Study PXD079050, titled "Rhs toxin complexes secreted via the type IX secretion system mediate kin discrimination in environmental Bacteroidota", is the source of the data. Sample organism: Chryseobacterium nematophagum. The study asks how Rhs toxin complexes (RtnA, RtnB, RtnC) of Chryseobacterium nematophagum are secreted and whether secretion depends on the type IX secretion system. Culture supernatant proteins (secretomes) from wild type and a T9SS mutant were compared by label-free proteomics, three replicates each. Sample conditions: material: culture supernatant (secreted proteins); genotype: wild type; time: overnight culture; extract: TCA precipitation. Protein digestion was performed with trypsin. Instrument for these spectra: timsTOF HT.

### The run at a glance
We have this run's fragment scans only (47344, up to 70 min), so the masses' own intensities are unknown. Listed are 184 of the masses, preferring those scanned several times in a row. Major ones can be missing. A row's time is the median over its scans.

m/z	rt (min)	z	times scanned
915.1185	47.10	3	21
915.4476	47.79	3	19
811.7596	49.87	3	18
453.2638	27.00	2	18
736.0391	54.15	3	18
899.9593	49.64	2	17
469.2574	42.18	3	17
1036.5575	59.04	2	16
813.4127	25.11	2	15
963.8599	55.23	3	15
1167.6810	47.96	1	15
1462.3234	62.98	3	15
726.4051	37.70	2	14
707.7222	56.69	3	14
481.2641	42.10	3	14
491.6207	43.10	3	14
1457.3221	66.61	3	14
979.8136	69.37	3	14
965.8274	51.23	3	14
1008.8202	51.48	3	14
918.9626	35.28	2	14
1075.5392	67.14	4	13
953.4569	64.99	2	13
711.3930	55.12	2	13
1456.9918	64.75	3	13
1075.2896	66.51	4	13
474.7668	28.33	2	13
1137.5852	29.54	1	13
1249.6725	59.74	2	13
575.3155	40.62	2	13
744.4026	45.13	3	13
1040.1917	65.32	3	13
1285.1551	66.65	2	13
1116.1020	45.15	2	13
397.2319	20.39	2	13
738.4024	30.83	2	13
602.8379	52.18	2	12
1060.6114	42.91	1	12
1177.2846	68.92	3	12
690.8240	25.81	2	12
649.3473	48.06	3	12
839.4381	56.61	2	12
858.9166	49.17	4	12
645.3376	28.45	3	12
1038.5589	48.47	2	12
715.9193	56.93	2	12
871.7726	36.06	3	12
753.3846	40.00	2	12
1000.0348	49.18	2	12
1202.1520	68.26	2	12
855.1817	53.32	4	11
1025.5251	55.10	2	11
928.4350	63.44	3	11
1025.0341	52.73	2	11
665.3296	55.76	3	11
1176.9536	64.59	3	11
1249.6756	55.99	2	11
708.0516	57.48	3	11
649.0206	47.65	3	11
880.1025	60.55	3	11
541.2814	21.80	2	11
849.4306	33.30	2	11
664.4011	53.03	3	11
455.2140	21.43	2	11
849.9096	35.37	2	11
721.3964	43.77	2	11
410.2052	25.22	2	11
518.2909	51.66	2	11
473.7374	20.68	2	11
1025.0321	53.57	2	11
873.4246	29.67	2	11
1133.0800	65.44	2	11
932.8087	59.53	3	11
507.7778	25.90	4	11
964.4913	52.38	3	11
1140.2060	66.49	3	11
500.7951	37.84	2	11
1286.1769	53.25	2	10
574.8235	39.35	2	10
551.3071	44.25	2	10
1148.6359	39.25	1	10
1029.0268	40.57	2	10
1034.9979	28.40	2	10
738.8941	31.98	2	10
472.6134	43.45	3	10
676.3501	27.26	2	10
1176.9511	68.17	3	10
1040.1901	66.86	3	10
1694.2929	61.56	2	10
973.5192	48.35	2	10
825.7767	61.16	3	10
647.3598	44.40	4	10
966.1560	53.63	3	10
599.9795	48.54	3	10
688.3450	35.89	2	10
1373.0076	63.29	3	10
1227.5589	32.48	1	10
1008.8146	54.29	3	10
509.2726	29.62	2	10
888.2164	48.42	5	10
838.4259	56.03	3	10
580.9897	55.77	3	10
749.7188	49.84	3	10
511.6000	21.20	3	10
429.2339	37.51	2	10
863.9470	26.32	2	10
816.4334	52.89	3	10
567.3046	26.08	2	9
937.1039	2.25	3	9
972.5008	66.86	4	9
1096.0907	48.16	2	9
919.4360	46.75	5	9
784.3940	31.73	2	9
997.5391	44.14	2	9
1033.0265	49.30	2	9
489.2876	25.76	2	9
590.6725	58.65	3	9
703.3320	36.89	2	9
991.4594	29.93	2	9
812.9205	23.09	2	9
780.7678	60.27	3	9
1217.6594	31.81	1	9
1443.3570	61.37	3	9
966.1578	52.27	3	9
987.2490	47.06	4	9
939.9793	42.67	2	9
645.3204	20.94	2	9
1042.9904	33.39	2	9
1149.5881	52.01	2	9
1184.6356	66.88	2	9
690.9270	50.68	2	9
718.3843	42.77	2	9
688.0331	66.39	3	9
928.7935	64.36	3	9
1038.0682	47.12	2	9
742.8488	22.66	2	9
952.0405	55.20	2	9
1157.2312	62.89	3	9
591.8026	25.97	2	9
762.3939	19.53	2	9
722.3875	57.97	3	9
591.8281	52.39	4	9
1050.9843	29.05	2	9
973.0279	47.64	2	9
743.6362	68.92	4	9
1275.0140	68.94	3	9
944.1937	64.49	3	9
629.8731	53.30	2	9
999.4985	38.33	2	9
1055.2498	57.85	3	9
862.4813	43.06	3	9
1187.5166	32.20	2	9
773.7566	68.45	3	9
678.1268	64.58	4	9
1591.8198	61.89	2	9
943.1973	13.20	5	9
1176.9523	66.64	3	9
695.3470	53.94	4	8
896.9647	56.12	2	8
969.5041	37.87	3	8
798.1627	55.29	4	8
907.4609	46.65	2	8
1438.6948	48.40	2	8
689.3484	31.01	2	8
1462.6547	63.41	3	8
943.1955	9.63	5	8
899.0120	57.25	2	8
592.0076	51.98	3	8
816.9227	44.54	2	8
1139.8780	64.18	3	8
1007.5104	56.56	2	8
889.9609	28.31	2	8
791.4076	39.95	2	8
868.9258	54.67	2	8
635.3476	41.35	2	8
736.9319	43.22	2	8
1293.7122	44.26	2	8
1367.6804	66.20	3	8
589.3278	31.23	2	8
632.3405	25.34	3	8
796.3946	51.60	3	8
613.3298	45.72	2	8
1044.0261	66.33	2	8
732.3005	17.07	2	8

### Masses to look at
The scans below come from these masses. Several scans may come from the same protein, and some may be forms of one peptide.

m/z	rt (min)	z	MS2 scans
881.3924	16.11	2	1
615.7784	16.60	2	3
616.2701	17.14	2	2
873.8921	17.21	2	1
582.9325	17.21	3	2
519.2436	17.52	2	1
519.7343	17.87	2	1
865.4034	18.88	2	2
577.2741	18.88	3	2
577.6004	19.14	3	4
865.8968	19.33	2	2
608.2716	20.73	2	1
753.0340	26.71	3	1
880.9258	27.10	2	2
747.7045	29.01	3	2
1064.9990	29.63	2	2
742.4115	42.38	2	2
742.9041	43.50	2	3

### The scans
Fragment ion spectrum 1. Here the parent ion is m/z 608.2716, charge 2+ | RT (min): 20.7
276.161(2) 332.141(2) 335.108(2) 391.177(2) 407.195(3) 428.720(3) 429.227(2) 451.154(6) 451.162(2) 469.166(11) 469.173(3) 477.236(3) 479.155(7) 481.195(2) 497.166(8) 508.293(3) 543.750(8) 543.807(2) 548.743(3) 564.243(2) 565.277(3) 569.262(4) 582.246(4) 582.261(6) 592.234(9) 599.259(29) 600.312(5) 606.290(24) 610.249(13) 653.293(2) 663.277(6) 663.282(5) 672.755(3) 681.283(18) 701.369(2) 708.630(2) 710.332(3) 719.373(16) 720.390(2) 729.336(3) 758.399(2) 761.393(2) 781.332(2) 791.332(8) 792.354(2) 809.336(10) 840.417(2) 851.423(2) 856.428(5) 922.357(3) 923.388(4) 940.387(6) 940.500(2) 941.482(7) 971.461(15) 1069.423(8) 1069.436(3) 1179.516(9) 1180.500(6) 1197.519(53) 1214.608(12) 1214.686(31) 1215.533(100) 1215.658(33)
Candidate sequences: {"EDDHLAQMQ(+0.98)K": "99%"}
Source protein: DUF4890 domain-containing protein (D1632_04340, A0A3M7LFU1)
Annotated peaks: 407.20 (y3), 606.29 (y5), 719.37 (y6), 856.43 (y7), 428.72 (y7²⁺), 971.46 (y8), 543.75 (y9²⁺), 497.17 (b4), 610.25 (b5), 681.28 (b6), 809.34 (b7), 940.39 (b8), 1069.42 (b9), 479.16 (b4-H2O), 592.23 (b5-H2O), 663.28 (b6-H2O), 332.14 (b6-H2O²⁺), 791.33 (b7-H2O), 469.17 (a4), 599.26 (p-H2O²⁺), 1215.53 (p)

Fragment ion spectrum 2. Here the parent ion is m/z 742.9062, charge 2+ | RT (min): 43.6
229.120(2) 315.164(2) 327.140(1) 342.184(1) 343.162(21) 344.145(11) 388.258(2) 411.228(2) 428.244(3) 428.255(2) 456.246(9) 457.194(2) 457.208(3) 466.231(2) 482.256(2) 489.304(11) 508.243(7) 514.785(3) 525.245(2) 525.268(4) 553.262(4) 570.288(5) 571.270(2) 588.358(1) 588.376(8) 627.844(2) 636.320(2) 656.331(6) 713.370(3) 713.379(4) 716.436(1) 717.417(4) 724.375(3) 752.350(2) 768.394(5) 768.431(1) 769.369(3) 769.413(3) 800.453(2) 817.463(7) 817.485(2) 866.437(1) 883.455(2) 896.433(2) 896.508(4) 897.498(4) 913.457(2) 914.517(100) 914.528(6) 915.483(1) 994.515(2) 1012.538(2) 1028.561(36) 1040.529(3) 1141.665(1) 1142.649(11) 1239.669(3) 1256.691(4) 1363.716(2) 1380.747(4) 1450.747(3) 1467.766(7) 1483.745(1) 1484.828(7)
Candidate sequences: {"DLNLN(+0.98)PTQVTQIK": "55%", "DLNLNPTQ(+0.98)VTQIK": "25%", "DLNLNPTQVTQIK picked at isotope +1": "10%"}
Source protein: DUF4890 domain-containing protein (D1632_04340, A0A3M7LFU1)
Annotated peaks, taking the likeliest candidate: 388.26 (y3), 489.30 (y4), 588.38 (y5), 716.44 (y6), 817.49 (y7), 914.53 (y8), 1142.65 (y10), 1256.69 (y11), 229.12 (b2), 343.16 (b3), 456.25 (b4), 571.27 (b5), 769.37 (b7), 800.45 (y7-NH3), 896.51 (y8-H2O), 897.50 (y8-NH3), 1012.54 (y9-NH3), 1239.67 (y11-NH3), 553.26 (b5-H2O), 752.35 (b7-NH3), 315.16 (a3), 428.26 (a4)

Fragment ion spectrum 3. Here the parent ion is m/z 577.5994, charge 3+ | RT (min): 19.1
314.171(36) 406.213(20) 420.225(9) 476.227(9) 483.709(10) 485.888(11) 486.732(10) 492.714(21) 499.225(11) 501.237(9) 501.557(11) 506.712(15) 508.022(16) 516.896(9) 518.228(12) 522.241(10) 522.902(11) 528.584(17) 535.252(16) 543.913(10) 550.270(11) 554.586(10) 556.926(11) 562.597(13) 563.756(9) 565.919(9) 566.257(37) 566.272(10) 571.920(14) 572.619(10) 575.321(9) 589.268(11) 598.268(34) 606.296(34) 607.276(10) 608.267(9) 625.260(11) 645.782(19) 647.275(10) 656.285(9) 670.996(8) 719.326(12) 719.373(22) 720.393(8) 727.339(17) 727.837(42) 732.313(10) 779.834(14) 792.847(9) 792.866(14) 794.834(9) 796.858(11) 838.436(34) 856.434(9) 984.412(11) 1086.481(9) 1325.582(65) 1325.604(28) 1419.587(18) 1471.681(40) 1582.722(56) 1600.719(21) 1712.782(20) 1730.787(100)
Relative to scan 1, the neutral mass is about 515.25 Da heavier. Recurring here: that scan's y5, y6 and y7.
Candidate sequences: {"MQQKEDDHLAQ(+0.98)MQK": "80%", "MQQKEDDHLAQMQ(+0.98)K": "15%"}
Too few site-determining ions to place the modification firmly.
Source protein: DUF4890 domain-containing protein (D1632_04340, A0A3M7LFU1)
Annotated peaks, taking the likeliest candidate: 406.21 (y3), 535.25 (y4), 606.30 (y5), 719.37 (y6), 856.43 (y7), 1086.48 (y9), 608.27 (y10²⁺), 1471.68 (y12), 506.71 (b8²⁺), 1325.58 (b11), 792.85 (b13²⁺), 518.23 (y4-NH3), 589.27 (y5-NH3), 1325.60 (y11-H2O), 727.34 (y12-H2O²⁺), 727.84 (y12-NH3²⁺), 1582.72 (y13-NH3), 499.23 (b4-NH3), 571.92 (p-NH3³⁺), 1730.79 (p), 314.17 (internal LAQ(+0.98))

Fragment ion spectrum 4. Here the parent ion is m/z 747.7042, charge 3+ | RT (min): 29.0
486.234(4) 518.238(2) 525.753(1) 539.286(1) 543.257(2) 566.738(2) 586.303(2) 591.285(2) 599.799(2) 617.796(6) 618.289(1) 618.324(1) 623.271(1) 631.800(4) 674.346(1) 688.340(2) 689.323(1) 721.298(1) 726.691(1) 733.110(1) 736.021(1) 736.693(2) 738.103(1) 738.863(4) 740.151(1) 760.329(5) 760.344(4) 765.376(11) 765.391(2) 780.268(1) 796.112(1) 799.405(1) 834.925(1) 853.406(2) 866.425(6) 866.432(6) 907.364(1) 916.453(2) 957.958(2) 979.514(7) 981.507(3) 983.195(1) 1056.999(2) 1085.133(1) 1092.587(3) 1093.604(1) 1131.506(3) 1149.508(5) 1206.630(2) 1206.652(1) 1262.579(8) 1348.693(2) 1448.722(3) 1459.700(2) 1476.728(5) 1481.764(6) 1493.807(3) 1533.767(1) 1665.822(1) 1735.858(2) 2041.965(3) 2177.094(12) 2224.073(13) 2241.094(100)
Candidate sequences: {"KAQMDADM(+15.99)KNILTPEQYTK": "98%"}
Source protein: DUF4890 domain-containing protein (D1632_04340, A0A3M7LFU1)
Annotated peaks: 539.29 (y4), 765.38 (y6), 866.43 (y7), 979.51 (y8), 1092.59 (y9), 1206.63 (y10), 1481.76 (y12), 2041.97 (y17), 1057.00 (y18²⁺), 760.33 (b7), 907.36 (b8), 518.24 (b9²⁺), 1149.51 (b10), 1262.58 (b11), 631.80 (b11²⁺), 688.34 (b12²⁺), 1476.73 (b13), 738.86 (b13²⁺), 1131.51 (b10-H2O), 566.74 (b10-NH3²⁺), 1459.70 (b13-NH3), 1448.72 (a13), 2241.09 (p)

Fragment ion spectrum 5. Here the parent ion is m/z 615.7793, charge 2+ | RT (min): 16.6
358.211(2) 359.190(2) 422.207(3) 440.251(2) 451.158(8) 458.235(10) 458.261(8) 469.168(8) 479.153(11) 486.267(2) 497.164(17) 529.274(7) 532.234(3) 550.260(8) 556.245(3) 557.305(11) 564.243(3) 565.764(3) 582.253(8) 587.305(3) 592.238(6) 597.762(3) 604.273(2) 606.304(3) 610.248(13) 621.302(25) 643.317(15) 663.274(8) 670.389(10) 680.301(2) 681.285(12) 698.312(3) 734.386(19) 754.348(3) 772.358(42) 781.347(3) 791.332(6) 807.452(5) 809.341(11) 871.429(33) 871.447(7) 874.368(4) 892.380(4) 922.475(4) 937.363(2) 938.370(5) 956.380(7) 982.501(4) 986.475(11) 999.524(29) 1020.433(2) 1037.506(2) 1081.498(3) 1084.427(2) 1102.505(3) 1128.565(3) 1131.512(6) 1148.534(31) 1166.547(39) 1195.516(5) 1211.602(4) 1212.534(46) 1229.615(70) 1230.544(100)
Relative to scan 1, the neutral mass is about 15.02 Da heavier. The peaks in common include that scan's b4, b5, b6 and b7. Shifted by that mass: scan 1's b9 to 1084.43, y3 to 422.21, y5 to 621.30, y6 to 734.39, y7 to 871.45.
Candidate sequences: {"EDDHLAQM(+15.99)QK": "99%"}
Source protein: DUF4890 domain-containing protein (D1632_04340, A0A3M7LFU1)
Annotated peaks: 422.21 (y3), 550.26 (y4), 621.30 (y5), 734.39 (y6), 871.45 (y7), 986.48 (y8), 497.16 (b4), 610.25 (b5), 681.29 (b6), 809.34 (b7), 956.38 (b8), 1084.43 (b9), 358.21 (y3-CH4SO), 486.27 (y4-CH4SO), 557.31 (y5-CH4SO), 604.27 (y5-NH3), 670.39 (y6-CH4SO), 807.45 (y7-CH4SO), 922.48 (y8-CH4SO), 1037.51 (y9-CH4SO), 479.15 (b4-H2O), 592.24 (b5-H2O), 663.27 (b6-H2O), 791.33 (b7-H2O), 892.38 (b8-CH4SO), 938.37 (b8-H2O), 1020.43 (b9-CH4SO), 469.17 (a4), 582.25 (a5), 781.35 (a7), 1230.54 (p)

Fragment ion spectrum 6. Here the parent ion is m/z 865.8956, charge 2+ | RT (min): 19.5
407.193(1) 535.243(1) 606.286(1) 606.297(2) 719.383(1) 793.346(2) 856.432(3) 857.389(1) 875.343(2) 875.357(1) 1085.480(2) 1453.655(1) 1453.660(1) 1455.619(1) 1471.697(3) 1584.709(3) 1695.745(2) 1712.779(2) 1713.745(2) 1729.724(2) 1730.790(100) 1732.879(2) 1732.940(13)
Against scan 1, the neutral mass is about 515.25 Da heavier. Shared peaks include scan 1's y3, y5, y6 and y7. Shifted by that mass: that scan's b8 to 1455.62 (b12 here).
Candidate sequences: {"MQQKEDDHLAQMQ(+0.98)K": "85%"}
Source protein: DUF4890 domain-containing protein (D1632_04340, A0A3M7LFU1)
Annotated peaks: 407.19 (y3), 606.29 (y5), 719.38 (y6), 856.43 (y7), 1471.70 (y12), 875.36 (b7), 1455.62 (b12), 1584.71 (b13), 535.24 (y9-NH3²⁺), 1453.66 (y12-H2O), 857.39 (p-NH3²⁺), 1730.79 (p)

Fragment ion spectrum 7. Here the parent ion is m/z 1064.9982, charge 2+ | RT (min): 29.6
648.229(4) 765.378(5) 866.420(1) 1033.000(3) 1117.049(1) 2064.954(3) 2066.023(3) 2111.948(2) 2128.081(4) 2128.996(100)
Compared with scan 4, this peptide measures about 112.11 Da lighter. Shared peaks include scan 4's y6 and y7. Moved by the same mass: that scan's b7 to 648.23 (b6 here).
Candidate sequences: {"AQM(+15.99)DADM(+15.99)KNILTPEQYTK": "60%"}
Source protein: DUF4890 domain-containing protein (D1632_04340, A0A3M7LFU1), if the peptide is right
Annotated peaks: 765.38 (y6), 866.42 (y7), 648.23 (b6), 1033.00 (p-CH4SO²⁺), 2129.00 (p)

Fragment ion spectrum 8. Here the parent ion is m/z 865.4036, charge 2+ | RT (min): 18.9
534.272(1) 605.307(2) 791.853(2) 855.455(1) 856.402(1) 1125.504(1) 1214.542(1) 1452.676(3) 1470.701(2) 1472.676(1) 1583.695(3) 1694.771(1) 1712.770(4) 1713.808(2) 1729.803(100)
Relative to scan 6, this peptide measures about 0.98 Da lighter. Shifted by that mass: scan 6's b13 to 1583.70, y5 to 605.31, y7 to 855.46, y12 to 1470.70.
Candidate sequences: {"MQQKEDDHLAQMQK": "90%"}
Source protein: DUF4890 domain-containing protein (D1632_04340, A0A3M7LFU1)
Annotated peaks: 534.27 (y4), 605.31 (y5), 855.46 (y7), 1214.54 (y10), 1470.70 (y12), 1125.50 (b9), 1583.70 (b13), 1452.68 (y12-H2O), 856.40 (p-H2O²⁺), 1729.80 (p)

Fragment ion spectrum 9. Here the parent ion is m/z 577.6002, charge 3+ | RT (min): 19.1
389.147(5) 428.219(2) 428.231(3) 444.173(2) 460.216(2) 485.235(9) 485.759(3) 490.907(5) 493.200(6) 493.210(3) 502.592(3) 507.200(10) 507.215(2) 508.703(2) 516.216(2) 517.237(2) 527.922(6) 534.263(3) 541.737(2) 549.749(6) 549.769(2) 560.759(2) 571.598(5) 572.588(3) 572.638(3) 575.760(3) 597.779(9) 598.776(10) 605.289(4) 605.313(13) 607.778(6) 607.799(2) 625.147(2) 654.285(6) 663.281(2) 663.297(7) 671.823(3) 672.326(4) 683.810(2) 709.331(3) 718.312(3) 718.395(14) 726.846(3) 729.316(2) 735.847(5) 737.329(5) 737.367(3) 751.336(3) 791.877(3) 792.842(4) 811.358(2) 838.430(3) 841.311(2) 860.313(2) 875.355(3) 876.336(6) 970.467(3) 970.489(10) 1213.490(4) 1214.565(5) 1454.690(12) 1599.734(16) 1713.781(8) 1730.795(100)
Compared with scan 8, the neutral mass is about 0.99 Da heavier. Recurring here: that scan's y4, y5 and y10.
Candidate sequences: {"MQ(+0.98)QKEDDHLAQMQK": "90%", "MQQ(+0.98)KEDDHLAQMQK": "5%"}
Too few site-determining ions to place the modification firmly.
Source protein: DUF4890 domain-containing protein (D1632_04340, A0A3M7LFU1)
Annotated peaks, taking the likeliest candidate: 534.26 (y4), 605.31 (y5), 718.40 (y6), 428.23 (y7²⁺), 970.47 (y8), 1214.57 (y10), 607.78 (y10²⁺), 671.82 (y11²⁺), 735.85 (y12²⁺), 1599.73 (y13), 389.15 (b3), 517.24 (b4), 876.34 (b7), 507.20 (b8²⁺), 663.30 (b11²⁺), 792.84 (b13²⁺), 838.43 (y7-NH3), 598.78 (y10-H2O²⁺), 726.85 (y12-H2O²⁺), 791.88 (y13-NH3²⁺), 654.29 (b11-H2O²⁺), 571.60 (p-H2O³⁺), 672.33 (y11²⁺ isotope)

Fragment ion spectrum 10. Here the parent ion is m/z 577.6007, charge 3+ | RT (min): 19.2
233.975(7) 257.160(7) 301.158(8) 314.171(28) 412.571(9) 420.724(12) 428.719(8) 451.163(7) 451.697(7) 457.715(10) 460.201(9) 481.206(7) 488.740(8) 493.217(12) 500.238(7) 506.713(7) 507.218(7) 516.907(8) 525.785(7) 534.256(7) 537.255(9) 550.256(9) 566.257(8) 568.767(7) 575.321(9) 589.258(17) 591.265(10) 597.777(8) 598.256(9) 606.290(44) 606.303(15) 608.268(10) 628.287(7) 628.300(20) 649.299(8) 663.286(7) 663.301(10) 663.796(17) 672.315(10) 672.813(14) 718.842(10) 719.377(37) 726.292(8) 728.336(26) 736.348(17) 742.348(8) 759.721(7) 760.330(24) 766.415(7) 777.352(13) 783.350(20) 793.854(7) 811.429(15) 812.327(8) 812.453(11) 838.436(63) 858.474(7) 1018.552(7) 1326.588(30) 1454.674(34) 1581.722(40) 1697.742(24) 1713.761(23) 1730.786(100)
Compared with scan 1, this peptide measures about 515.25 Da heavier. The peaks in common include scan 1's y5, y6 and y7²⁺.
Candidate sequences: {"MQQKEDDHLAQ(+0.98)MQK": "85%", "MQQKEDDHLAQMQ(+0.98)K": "10%"}
Too few site-determining ions to place the modification firmly.
Source protein: DUF4890 domain-containing protein (D1632_04340, A0A3M7LFU1)
Annotated peaks, taking the likeliest candidate: 606.29 (y5), 719.38 (y6), 428.72 (y7²⁺), 608.27 (y10²⁺), 672.32 (y11²⁺), 736.35 (y12²⁺), 760.33 (b6), 506.71 (b8²⁺), 663.29 (b11²⁺), 257.16 (y2-H2O), 589.26 (y5-NH3), 1326.59 (y11-NH3), 663.30 (y11-H2O²⁺), 663.80 (y11-NH3²⁺), 1454.67 (y12-NH3), 1581.72 (y13-H2O), 1730.79 (p), 314.17 (internal LAQ(+0.98)), 481.21 (internal DDHL), 507.22 (b8²⁺ isotope), 672.81 (y11²⁺ isotope)

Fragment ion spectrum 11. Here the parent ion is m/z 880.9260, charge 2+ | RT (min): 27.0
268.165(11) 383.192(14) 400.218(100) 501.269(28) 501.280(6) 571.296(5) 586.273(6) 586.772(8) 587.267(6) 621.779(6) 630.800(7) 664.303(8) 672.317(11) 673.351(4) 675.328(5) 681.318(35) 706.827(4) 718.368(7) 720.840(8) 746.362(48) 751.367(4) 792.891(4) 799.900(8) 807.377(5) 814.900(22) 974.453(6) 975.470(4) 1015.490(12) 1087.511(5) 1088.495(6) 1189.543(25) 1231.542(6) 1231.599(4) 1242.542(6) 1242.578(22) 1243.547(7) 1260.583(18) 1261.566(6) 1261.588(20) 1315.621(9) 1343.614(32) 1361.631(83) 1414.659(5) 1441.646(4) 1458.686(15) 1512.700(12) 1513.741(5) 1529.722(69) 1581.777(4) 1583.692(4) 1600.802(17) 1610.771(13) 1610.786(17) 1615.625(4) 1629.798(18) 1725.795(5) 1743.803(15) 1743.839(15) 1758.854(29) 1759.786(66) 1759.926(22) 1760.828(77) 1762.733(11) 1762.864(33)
Candidate sequences: {"RGTVM(+15.99)NAPMNTATPAVN": "99%"}
Source protein: DUF4890 domain-containing protein (D1632_04340, A0A3M7LFU1)
Annotated peaks: 400.22 (y4), 501.27 (y5), 673.35 (y7), 1015.49 (y10), 675.33 (b6), 746.36 (b7), 974.45 (b9), 1088.50 (b10), 1189.54 (b11), 1260.58 (b12), 630.80 (b12²⁺), 1361.63 (b13), 681.32 (b13²⁺), 1458.69 (b14), 1529.72 (b15), 814.90 (b16²⁺), 383.19 (y4-NH3), 586.27 (b11-H2O²⁺), 586.77 (b11-NH3²⁺), 1242.58 (b12-H2O), 1243.55 (b12-NH3), 1343.61 (b13-H2O), 672.32 (b13-H2O²⁺), 1441.65 (b14-NH3), 720.84 (b14-H2O²⁺), 1512.70 (b15-NH3), 1610.77 (b16-H2O), 718.37 (a7), 268.17 (internal PAV), 1261.59 (b12 isotope)

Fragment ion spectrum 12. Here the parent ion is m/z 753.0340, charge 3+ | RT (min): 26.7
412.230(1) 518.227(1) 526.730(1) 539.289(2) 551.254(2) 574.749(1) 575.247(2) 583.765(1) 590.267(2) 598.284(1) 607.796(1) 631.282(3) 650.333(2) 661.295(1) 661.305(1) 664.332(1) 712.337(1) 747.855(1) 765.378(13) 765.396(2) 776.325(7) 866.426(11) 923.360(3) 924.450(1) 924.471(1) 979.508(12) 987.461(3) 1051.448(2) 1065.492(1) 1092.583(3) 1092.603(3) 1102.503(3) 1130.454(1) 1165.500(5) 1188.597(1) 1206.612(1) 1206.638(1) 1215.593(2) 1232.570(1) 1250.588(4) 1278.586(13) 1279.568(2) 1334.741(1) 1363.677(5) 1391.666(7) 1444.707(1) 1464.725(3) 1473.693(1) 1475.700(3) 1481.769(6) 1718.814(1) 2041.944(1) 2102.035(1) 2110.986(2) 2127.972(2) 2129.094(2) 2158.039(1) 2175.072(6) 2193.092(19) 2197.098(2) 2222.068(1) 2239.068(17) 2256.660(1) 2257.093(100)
Relative to scan 4, this peptide measures about 15.99 Da heavier. The peaks in common include that scan's y4, y6, y7, y8, y9, y10 and y12. Moved by the same mass: that scan's b7 to 776.33, b8 to 923.36, b10 to 1165.50, b11 to 1278.59.
Candidate sequences: {"KAQM(+15.99)DADM(+15.99)KNILTPEQYTK": "99%"}
Source protein: DUF4890 domain-containing protein (D1632_04340, A0A3M7LFU1)
Annotated peaks: 539.29 (y4), 765.38 (y6), 866.43 (y7), 979.51 (y8), 1092.60 (y9), 1206.64 (y10), 1334.74 (y11), 1481.77 (y12), 590.27 (b5), 661.30 (b6), 776.33 (b7), 923.36 (b8), 1051.45 (b9), 1165.50 (b10), 1278.59 (b11), 1391.67 (b12), 1718.81 (b15), 2110.99 (b18), 987.46 (b9-CH4SO), 631.28 (b11-NH3²⁺), 1475.70 (b13-NH3), 1250.59 (a11), 1363.68 (a12), 2257.09 (p), 518.23 (internal PEQY)

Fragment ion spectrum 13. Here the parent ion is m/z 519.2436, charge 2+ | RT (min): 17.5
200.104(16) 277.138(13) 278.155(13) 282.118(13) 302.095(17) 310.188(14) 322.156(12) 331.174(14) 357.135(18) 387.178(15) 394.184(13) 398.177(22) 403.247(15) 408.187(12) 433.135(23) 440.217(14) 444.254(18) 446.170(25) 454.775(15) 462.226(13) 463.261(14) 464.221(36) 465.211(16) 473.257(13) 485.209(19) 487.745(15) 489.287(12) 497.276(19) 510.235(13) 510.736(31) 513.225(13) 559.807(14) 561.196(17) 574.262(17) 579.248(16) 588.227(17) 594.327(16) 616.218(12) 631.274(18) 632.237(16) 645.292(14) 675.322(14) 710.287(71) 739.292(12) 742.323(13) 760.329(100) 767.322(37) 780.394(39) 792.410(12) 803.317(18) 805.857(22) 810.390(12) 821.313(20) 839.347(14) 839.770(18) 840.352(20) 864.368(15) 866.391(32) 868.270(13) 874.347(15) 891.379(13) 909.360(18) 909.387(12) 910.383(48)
Candidate sequences: {"KAQMDADMK": "99%"}
Source protein: DUF4890 domain-containing protein (D1632_04340, A0A3M7LFU1)
Annotated peaks: 278.16 (y2), 464.22 (y4), 579.25 (y5), 710.29 (y6), 909.39 (y8), 574.26 (b5), 760.33 (b7), 891.38 (b8), 821.31 (y7-NH3), 310.19 (b3-H2O), 742.32 (b7-H2O), 874.35 (b8-NH3), 510.24 (p-H2O²⁺), 510.74 (p-NH3²⁺), 446.17 (internal AQMD)

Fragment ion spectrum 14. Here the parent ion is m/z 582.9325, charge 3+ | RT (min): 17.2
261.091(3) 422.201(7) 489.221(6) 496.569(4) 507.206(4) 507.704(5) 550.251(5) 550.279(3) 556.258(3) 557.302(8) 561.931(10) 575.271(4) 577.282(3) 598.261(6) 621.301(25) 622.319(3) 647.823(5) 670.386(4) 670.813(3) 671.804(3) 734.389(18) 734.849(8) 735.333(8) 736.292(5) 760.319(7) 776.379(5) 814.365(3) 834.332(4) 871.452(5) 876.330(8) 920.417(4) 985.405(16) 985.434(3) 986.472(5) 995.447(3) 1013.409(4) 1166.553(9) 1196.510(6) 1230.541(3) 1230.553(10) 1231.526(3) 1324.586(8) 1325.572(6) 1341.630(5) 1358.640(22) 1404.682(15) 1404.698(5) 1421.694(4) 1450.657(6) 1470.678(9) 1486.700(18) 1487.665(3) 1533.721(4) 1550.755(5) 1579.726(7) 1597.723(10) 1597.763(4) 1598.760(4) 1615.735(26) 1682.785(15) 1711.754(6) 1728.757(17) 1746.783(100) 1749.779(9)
Against scan 9, the neutral mass is about 16.00 Da heavier. Recurring here: that scan's b7 and b8²⁺. Moved by the same mass: that scan's y5 to 621.30, y6 to 734.39, y8 to 986.47, y10 to 1230.54, y13 to 1615.74.
Candidate sequences: {"MQ(+0.98)QKEDDHLAQM(+15.99)QK": "95%"}
Source protein: DUF4890 domain-containing protein (D1632_04340, A0A3M7LFU1)
Annotated peaks: 422.20 (y3), 621.30 (y5), 734.39 (y6), 871.45 (y7), 986.47 (y8), 1230.54 (y10), 1358.64 (y11), 1486.70 (y12), 1615.74 (y13), 261.09 (b2), 876.33 (b7), 1013.41 (b8), 507.21 (b8²⁺), 1325.57 (b11), 557.30 (y5-CH4SO), 670.39 (y6-CH4SO), 1341.63 (y11-NH3), 670.81 (y11-H2O²⁺), 734.85 (y12-H2O²⁺), 735.33 (y12-NH3²⁺), 1597.72 (y13-H2O), 985.41 (a8), 1746.78 (p), 507.70 (b8²⁺ isotope)

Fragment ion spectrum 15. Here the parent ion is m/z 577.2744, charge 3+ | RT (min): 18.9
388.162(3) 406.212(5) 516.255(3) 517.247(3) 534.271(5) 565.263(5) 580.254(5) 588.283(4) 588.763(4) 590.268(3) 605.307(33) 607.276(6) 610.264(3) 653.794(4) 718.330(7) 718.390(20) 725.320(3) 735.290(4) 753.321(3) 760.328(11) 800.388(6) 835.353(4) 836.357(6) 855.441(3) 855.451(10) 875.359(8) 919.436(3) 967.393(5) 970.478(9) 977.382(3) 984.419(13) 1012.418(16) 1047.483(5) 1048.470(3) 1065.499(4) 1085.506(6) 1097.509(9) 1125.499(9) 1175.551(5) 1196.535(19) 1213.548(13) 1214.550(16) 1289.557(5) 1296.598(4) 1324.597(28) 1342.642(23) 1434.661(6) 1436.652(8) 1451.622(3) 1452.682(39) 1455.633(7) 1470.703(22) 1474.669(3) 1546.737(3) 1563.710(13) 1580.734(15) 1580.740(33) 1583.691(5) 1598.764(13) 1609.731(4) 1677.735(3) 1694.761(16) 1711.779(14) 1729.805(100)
The same neutral mass as scan 8, at another charge and at about the same time. Recurring here: that scan's b9, b13, y4, y5, y7, y10 and y12.
Candidate sequences: {"MQQKEDDHLAQMQK": "99%"}
Source protein: DUF4890 domain-containing protein (D1632_04340, A0A3M7LFU1)
Annotated peaks: 406.21 (y3), 534.27 (y4), 605.31 (y5), 718.39 (y6), 855.45 (y7), 970.48 (y8), 1085.51 (y9), 1214.55 (y10), 1342.64 (y11), 1470.70 (y12), 1598.76 (y13), 388.16 (b3), 516.26 (b4), 760.33 (b6), 875.36 (b7), 1012.42 (b8), 1125.50 (b9), 1196.54 (b10), 1324.60 (b11), 1455.63 (b12), 1583.69 (b13), 517.25 (y4-NH3), 588.28 (y5-NH3), 1452.68 (y12-H2O), 1580.74 (y13-H2O), 653.79 (b11-H2O²⁺), 984.42 (a8), 1097.51 (a9), 1296.60 (a11), 1729.81 (p)

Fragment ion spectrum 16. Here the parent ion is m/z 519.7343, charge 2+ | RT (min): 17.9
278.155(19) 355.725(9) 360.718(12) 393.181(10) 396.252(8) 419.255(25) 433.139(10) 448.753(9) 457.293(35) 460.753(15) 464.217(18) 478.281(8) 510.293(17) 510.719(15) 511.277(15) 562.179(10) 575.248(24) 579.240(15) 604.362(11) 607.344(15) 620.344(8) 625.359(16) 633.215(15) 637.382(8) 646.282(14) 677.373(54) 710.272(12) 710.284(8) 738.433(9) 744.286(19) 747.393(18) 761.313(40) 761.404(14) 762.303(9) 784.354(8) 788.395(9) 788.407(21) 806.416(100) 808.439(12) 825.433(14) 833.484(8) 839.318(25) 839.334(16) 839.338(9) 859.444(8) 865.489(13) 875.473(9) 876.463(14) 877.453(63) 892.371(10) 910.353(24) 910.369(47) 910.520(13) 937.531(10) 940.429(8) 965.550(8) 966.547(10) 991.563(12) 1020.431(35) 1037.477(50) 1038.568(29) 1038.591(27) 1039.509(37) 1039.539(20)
Compared with scan 13, this peptide measures about 0.98 Da heavier. Recurring here: scan 13's y2, y4, y5 and y6. Moved by the same mass: scan 13's b5 to 575.25, b7 to 761.31, b8 to 892.37, y8 to 910.37.
Candidate sequences: {"KAQ(+0.98)MDADMK": "99%"}
Source protein: DUF4890 domain-containing protein (D1632_04340, A0A3M7LFU1)
Annotated peaks: 278.16 (y2), 393.18 (y3), 464.22 (y4), 579.24 (y5), 710.28 (y6), 839.33 (y7), 910.37 (y8), 575.25 (b5), 646.28 (b6), 761.31 (b7), 892.37 (b8), 744.29 (b7-NH3), 510.72 (p-H2O²⁺), 433.14 (internal MDAD)

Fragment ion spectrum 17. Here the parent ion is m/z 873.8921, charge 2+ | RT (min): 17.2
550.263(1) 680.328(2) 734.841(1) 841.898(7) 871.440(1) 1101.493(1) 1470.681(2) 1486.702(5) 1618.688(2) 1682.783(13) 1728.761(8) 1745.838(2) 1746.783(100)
Candidate sequences: {"MQ(+0.98)QKEDDHLAQM(+15.99)QK": "50%", "MQQKEDDHLAQM(+15.99)QK picked at isotope +1": "30%", "MQQ(+0.98)KEDDHLAQM(+15.99)QK": "5%"}
Source protein: DUF4890 domain-containing protein (D1632_04340, A0A3M7LFU1)
Annotated peaks, taking the likeliest candidate: 550.26 (y4), 871.44 (y7), 1101.49 (y9), 1486.70 (y12), 734.84 (y12-H2O²⁺), 841.90 (p-CH4SO²⁺), 1746.78 (p)

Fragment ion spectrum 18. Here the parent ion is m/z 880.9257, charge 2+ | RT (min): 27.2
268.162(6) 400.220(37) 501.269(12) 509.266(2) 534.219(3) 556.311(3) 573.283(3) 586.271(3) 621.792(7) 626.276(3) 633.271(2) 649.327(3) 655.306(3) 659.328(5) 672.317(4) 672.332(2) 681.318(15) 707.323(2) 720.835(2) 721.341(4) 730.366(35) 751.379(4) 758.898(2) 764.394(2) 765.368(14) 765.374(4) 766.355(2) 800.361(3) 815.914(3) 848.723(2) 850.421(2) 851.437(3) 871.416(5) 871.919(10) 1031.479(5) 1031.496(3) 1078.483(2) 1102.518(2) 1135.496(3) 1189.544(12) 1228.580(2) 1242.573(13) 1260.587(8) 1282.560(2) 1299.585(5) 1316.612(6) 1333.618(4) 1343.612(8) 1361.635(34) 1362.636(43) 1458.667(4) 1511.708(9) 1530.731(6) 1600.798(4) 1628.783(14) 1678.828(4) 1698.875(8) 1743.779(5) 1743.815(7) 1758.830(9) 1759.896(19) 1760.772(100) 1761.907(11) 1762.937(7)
The same precursor as scan 11 and at about the same time. A modification may sit on another residue here, which would move the fragments between the two sites. The peaks in common include scan 11's b11, b12, b13, b13²⁺, b14, y4 and y5.
Candidate sequences: {"RGTVMNAPM(+15.99)NTATPAVN": "99%"}
Source protein: DUF4890 domain-containing protein (D1632_04340, A0A3M7LFU1)
Annotated peaks: 400.22 (y4), 501.27 (y5), 1031.48 (y10), 1102.52 (y11), 659.33 (b6), 730.37 (b7), 1189.54 (b11), 1260.59 (b12), 1361.64 (b13), 681.32 (b13²⁺), 1458.67 (b14), 765.37 (b15²⁺), 1628.78 (b16), 586.27 (b11-H2O²⁺), 1242.57 (b12-H2O), 621.79 (b12-H2O²⁺), 1343.61 (b13-H2O), 672.32 (b13-H2O²⁺), 720.84 (b14-H2O²⁺), 721.34 (b14-NH3²⁺), 1511.71 (b15-H2O), 1600.80 (a16), 871.92 (p-H2O²⁺), 1362.64 (b13 isotope)

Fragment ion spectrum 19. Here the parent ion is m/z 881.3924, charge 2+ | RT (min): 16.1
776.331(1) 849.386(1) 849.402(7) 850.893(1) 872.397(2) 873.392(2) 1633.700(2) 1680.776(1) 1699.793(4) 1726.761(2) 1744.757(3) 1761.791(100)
Candidate sequences: {"M(+15.99)QQKEDDHLAQM(+15.99)QK": "60%"}
Source protein: DUF4890 domain-containing protein (D1632_04340, A0A3M7LFU1), if the peptide is right
Annotated peaks: 776.33 (b6), 849.40 (p-CH4SO²⁺), 872.40 (p-H2O²⁺), 1761.79 (p)

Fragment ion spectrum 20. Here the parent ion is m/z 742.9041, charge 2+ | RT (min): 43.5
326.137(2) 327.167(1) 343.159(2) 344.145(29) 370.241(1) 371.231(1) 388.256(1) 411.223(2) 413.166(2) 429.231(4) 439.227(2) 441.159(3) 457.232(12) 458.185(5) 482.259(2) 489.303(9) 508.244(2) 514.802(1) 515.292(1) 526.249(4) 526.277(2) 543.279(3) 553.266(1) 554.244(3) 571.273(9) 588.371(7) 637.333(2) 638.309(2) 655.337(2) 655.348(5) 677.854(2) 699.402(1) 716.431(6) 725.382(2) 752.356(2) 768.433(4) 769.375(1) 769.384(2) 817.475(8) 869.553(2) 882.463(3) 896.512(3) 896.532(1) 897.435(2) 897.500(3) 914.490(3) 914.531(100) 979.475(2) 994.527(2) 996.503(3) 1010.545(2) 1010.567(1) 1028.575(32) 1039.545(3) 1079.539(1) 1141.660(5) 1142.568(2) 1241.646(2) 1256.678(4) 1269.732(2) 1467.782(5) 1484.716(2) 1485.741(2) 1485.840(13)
Candidate sequences: {"DLN(+0.98)LNPTQVTQIK": "99%"}
Source protein: DUF4890 domain-containing protein (D1632_04340, A0A3M7LFU1)
Annotated peaks: 388.26 (y3), 489.30 (y4), 588.37 (y5), 716.43 (y6), 817.48 (y7), 914.53 (y8), 1028.58 (y9), 1141.66 (y10), 1256.68 (y11), 344.15 (b3), 457.23 (b4), 571.27 (b5), 769.38 (b7), 897.44 (b8), 996.50 (b9), 371.23 (y3-NH3), 699.40 (y6-NH3), 897.50 (y8-NH3), 1010.57 (y9-H2O), 326.14 (b3-H2O), 553.27 (b5-H2O), 554.24 (b5-NH3), 979.48 (b9-NH3), 1079.54 (b10-H2O), 543.28 (a5), 327.17 (internal PTQ), 655.34 (internal PTQVTQ)

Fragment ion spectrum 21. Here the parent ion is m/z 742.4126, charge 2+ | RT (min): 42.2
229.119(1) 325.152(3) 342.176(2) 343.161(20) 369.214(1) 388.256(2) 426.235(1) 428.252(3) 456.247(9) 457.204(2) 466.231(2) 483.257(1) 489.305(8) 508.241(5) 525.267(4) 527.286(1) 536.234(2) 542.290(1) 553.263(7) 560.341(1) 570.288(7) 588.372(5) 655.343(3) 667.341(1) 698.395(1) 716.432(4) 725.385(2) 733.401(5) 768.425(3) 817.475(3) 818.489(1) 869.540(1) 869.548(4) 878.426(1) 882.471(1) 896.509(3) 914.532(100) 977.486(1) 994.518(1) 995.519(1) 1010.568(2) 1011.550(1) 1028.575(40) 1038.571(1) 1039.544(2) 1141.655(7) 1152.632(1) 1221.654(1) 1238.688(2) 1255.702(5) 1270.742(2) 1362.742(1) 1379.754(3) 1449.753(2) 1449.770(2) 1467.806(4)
Relative to scan 20, this peptide measures about 0.98 Da lighter. Recurring here: scan 20's y3, y4, y5, y6, y7, y8, y9 and y10. Moved by the same mass: that scan's b3 to 343.16, b4 to 456.25, b5 to 570.29, b9 to 995.52, y11 to 1255.70.
Candidate sequences: {"DLNLNPTQVTQIK": "99%"}
Source protein: DUF4890 domain-containing protein (D1632_04340, A0A3M7LFU1)
Annotated peaks: 388.26 (y3), 489.31 (y4), 588.37 (y5), 716.43 (y6), 817.48 (y7), 914.53 (y8), 1028.58 (y9), 1141.66 (y10), 1255.70 (y11), 229.12 (b2), 343.16 (b3), 456.25 (b4), 570.29 (b5), 667.34 (b6), 995.52 (b9), 1010.57 (y9-H2O), 1011.55 (y9-NH3), 325.15 (b3-H2O), 553.26 (b5-NH3), 428.25 (a4), 542.29 (a5), 733.40 (p-H2O²⁺), 342.18 (internal NLN), 426.24 (internal LNPT), 527.29 (internal PTQVT), 655.34 (internal PTQVTQ)

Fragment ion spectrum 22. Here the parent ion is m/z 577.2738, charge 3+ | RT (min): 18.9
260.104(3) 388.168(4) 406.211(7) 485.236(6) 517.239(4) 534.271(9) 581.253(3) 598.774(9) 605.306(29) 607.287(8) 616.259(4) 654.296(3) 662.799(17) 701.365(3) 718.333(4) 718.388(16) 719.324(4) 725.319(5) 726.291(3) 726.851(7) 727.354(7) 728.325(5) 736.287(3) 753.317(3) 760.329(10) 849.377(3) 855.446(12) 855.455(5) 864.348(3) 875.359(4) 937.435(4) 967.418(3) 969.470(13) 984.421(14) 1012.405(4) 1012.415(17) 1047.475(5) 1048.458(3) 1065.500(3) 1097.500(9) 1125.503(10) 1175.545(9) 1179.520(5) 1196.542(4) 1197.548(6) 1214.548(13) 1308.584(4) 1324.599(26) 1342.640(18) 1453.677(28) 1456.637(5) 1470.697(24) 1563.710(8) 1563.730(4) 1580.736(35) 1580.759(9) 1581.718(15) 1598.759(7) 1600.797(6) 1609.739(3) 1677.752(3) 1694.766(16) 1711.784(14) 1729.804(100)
Same precursor as scan 15 and at about the same time. Recurring here: scan 15's y4, y5, y6, y7, y10, y11, y12 and y13.
Candidate sequences: {"MQQKEDDHLAQMQK": "99%"}
Source protein: DUF4890 domain-containing protein (D1632_04340, A0A3M7LFU1)
Annotated peaks: 406.21 (y3), 534.27 (y4), 605.31 (y5), 718.39 (y6), 855.45 (y7), 1214.55 (y10), 1342.64 (y11), 1470.70 (y12), 1598.76 (y13), 260.10 (b2), 388.17 (b3), 760.33 (b6), 875.36 (b7), 1012.42 (b8), 1125.50 (b9), 1196.54 (b10), 598.77 (b10²⁺), 1324.60 (b11), 662.80 (b11²⁺), 728.33 (b12²⁺), 517.24 (y4-NH3), 701.37 (y6-NH3), 1453.68 (y12-NH3), 726.85 (y12-H2O²⁺), 727.35 (y12-NH3²⁺), 1580.76 (y13-H2O), 1581.72 (y13-NH3), 1179.52 (b10-NH3), 654.30 (b11-NH3²⁺), 719.32 (b12-H2O²⁺), 984.42 (a8), 1097.50 (a9), 1729.80 (p)

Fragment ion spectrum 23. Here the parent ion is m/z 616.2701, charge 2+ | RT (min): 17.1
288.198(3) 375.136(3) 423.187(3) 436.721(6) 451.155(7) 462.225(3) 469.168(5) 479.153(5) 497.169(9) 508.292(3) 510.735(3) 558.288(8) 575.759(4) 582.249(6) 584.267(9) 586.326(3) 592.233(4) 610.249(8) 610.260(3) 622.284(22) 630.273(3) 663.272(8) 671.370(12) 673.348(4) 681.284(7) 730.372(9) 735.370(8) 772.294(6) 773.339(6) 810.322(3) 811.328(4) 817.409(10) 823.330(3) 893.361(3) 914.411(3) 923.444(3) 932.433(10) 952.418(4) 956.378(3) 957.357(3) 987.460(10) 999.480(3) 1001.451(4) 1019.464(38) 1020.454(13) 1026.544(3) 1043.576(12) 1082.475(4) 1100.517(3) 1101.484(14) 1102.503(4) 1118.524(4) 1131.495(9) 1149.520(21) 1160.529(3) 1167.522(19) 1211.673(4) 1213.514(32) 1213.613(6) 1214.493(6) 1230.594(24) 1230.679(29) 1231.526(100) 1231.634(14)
Relative to scan 5, the neutral mass is about 0.98 Da heavier. Recurring here: scan 5's b4, b5, b6 and b8. Moved by the same mass: scan 5's y3 to 423.19, y5 to 622.28, y6 to 735.37, y8 to 987.46.
Candidate sequences: {"EDDHLAQM(+15.99)Q(+0.98)K": "70%", "EDDHLAQ(+0.98)M(+15.99)QK": "30%"}
Too few site-determining ions to place the modification firmly.
Source protein: DUF4890 domain-containing protein (D1632_04340, A0A3M7LFU1)
Annotated peaks, taking the likeliest candidate: 423.19 (y3), 622.28 (y5), 735.37 (y6), 436.72 (y7²⁺), 987.46 (y8), 1102.50 (y9), 497.17 (b4), 610.25 (b5), 681.28 (b6), 956.38 (b8), 558.29 (y5-CH4SO), 671.37 (y6-CH4SO), 479.15 (b4-H2O), 592.23 (b5-H2O), 663.27 (b6-H2O), 469.17 (a4), 582.25 (a5), 584.27 (p-CH4SO²⁺), 1231.53 (p)

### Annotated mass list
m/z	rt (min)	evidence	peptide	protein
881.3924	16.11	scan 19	M(+15.99)QQKEDDHLAQM(+15.99)QK (uncertain)	DUF4890 domain-containing protein (A0A3M7LFU1), if the peptide is right
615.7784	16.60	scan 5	EDDHLAQM(+15.99)QK	DUF4890 domain-containing protein (A0A3M7LFU1)
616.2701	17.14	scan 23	EDDHLAQM(+15.99)Q(+0.98)K (site uncertain)	DUF4890 domain-containing protein (A0A3M7LFU1)
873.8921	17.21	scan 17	MQ(+0.98)QKEDDHLAQM(+15.99)QK (modification uncertain)	DUF4890 domain-containing protein (A0A3M7LFU1)
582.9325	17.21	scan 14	MQ(+0.98)QKEDDHLAQM(+15.99)QK	DUF4890 domain-containing protein (A0A3M7LFU1)
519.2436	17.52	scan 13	KAQMDADMK	DUF4890 domain-containing protein (A0A3M7LFU1)
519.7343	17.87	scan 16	KAQ(+0.98)MDADMK	DUF4890 domain-containing protein (A0A3M7LFU1)
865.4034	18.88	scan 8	MQQKEDDHLAQMQK	DUF4890 domain-containing protein (A0A3M7LFU1)
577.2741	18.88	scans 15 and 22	MQQKEDDHLAQMQK	DUF4890 domain-containing protein (A0A3M7LFU1)
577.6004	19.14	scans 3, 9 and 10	MQ(+0.98)QKEDDHLAQMQK (site uncertain)	DUF4890 domain-containing protein (A0A3M7LFU1)
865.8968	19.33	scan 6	MQQKEDDHLAQMQ(+0.98)K	DUF4890 domain-containing protein (A0A3M7LFU1)
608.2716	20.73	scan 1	EDDHLAQMQ(+0.98)K	DUF4890 domain-containing protein (A0A3M7LFU1)
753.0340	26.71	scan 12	KAQM(+15.99)DADM(+15.99)KNILTPEQYTK	DUF4890 domain-containing protein (A0A3M7LFU1)
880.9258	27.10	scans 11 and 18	RGTVM(+15.99)NAPMNTATPAVN	DUF4890 domain-containing protein (A0A3M7LFU1)
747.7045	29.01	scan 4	KAQMDADM(+15.99)KNILTPEQYTK	DUF4890 domain-containing protein (A0A3M7LFU1)
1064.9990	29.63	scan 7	AQM(+15.99)DADM(+15.99)KNILTPEQYTK (uncertain)	DUF4890 domain-containing protein (A0A3M7LFU1), if the peptide is right
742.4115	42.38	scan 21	DLNLNPTQVTQIK	DUF4890 domain-containing protein (A0A3M7LFU1)
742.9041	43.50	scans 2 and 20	DLN(+0.98)LNPTQVTQIK	DUF4890 domain-containing protein (A0A3M7LFU1)

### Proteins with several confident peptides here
- Scans 1, 2, 3, 4, 5, 6, 8, 9, 10, 11, 12, 13, 14, 15, 16, 17, 18, 20, 21, 22 and 23: 6 peptides of DUF4890 domain-containing protein (D1632_04340, A0A3M7LFU1). These scans cover residues 38-64, 96-114 and 135-151 of its 151 residues. Scans 7 and 19 may belong here too.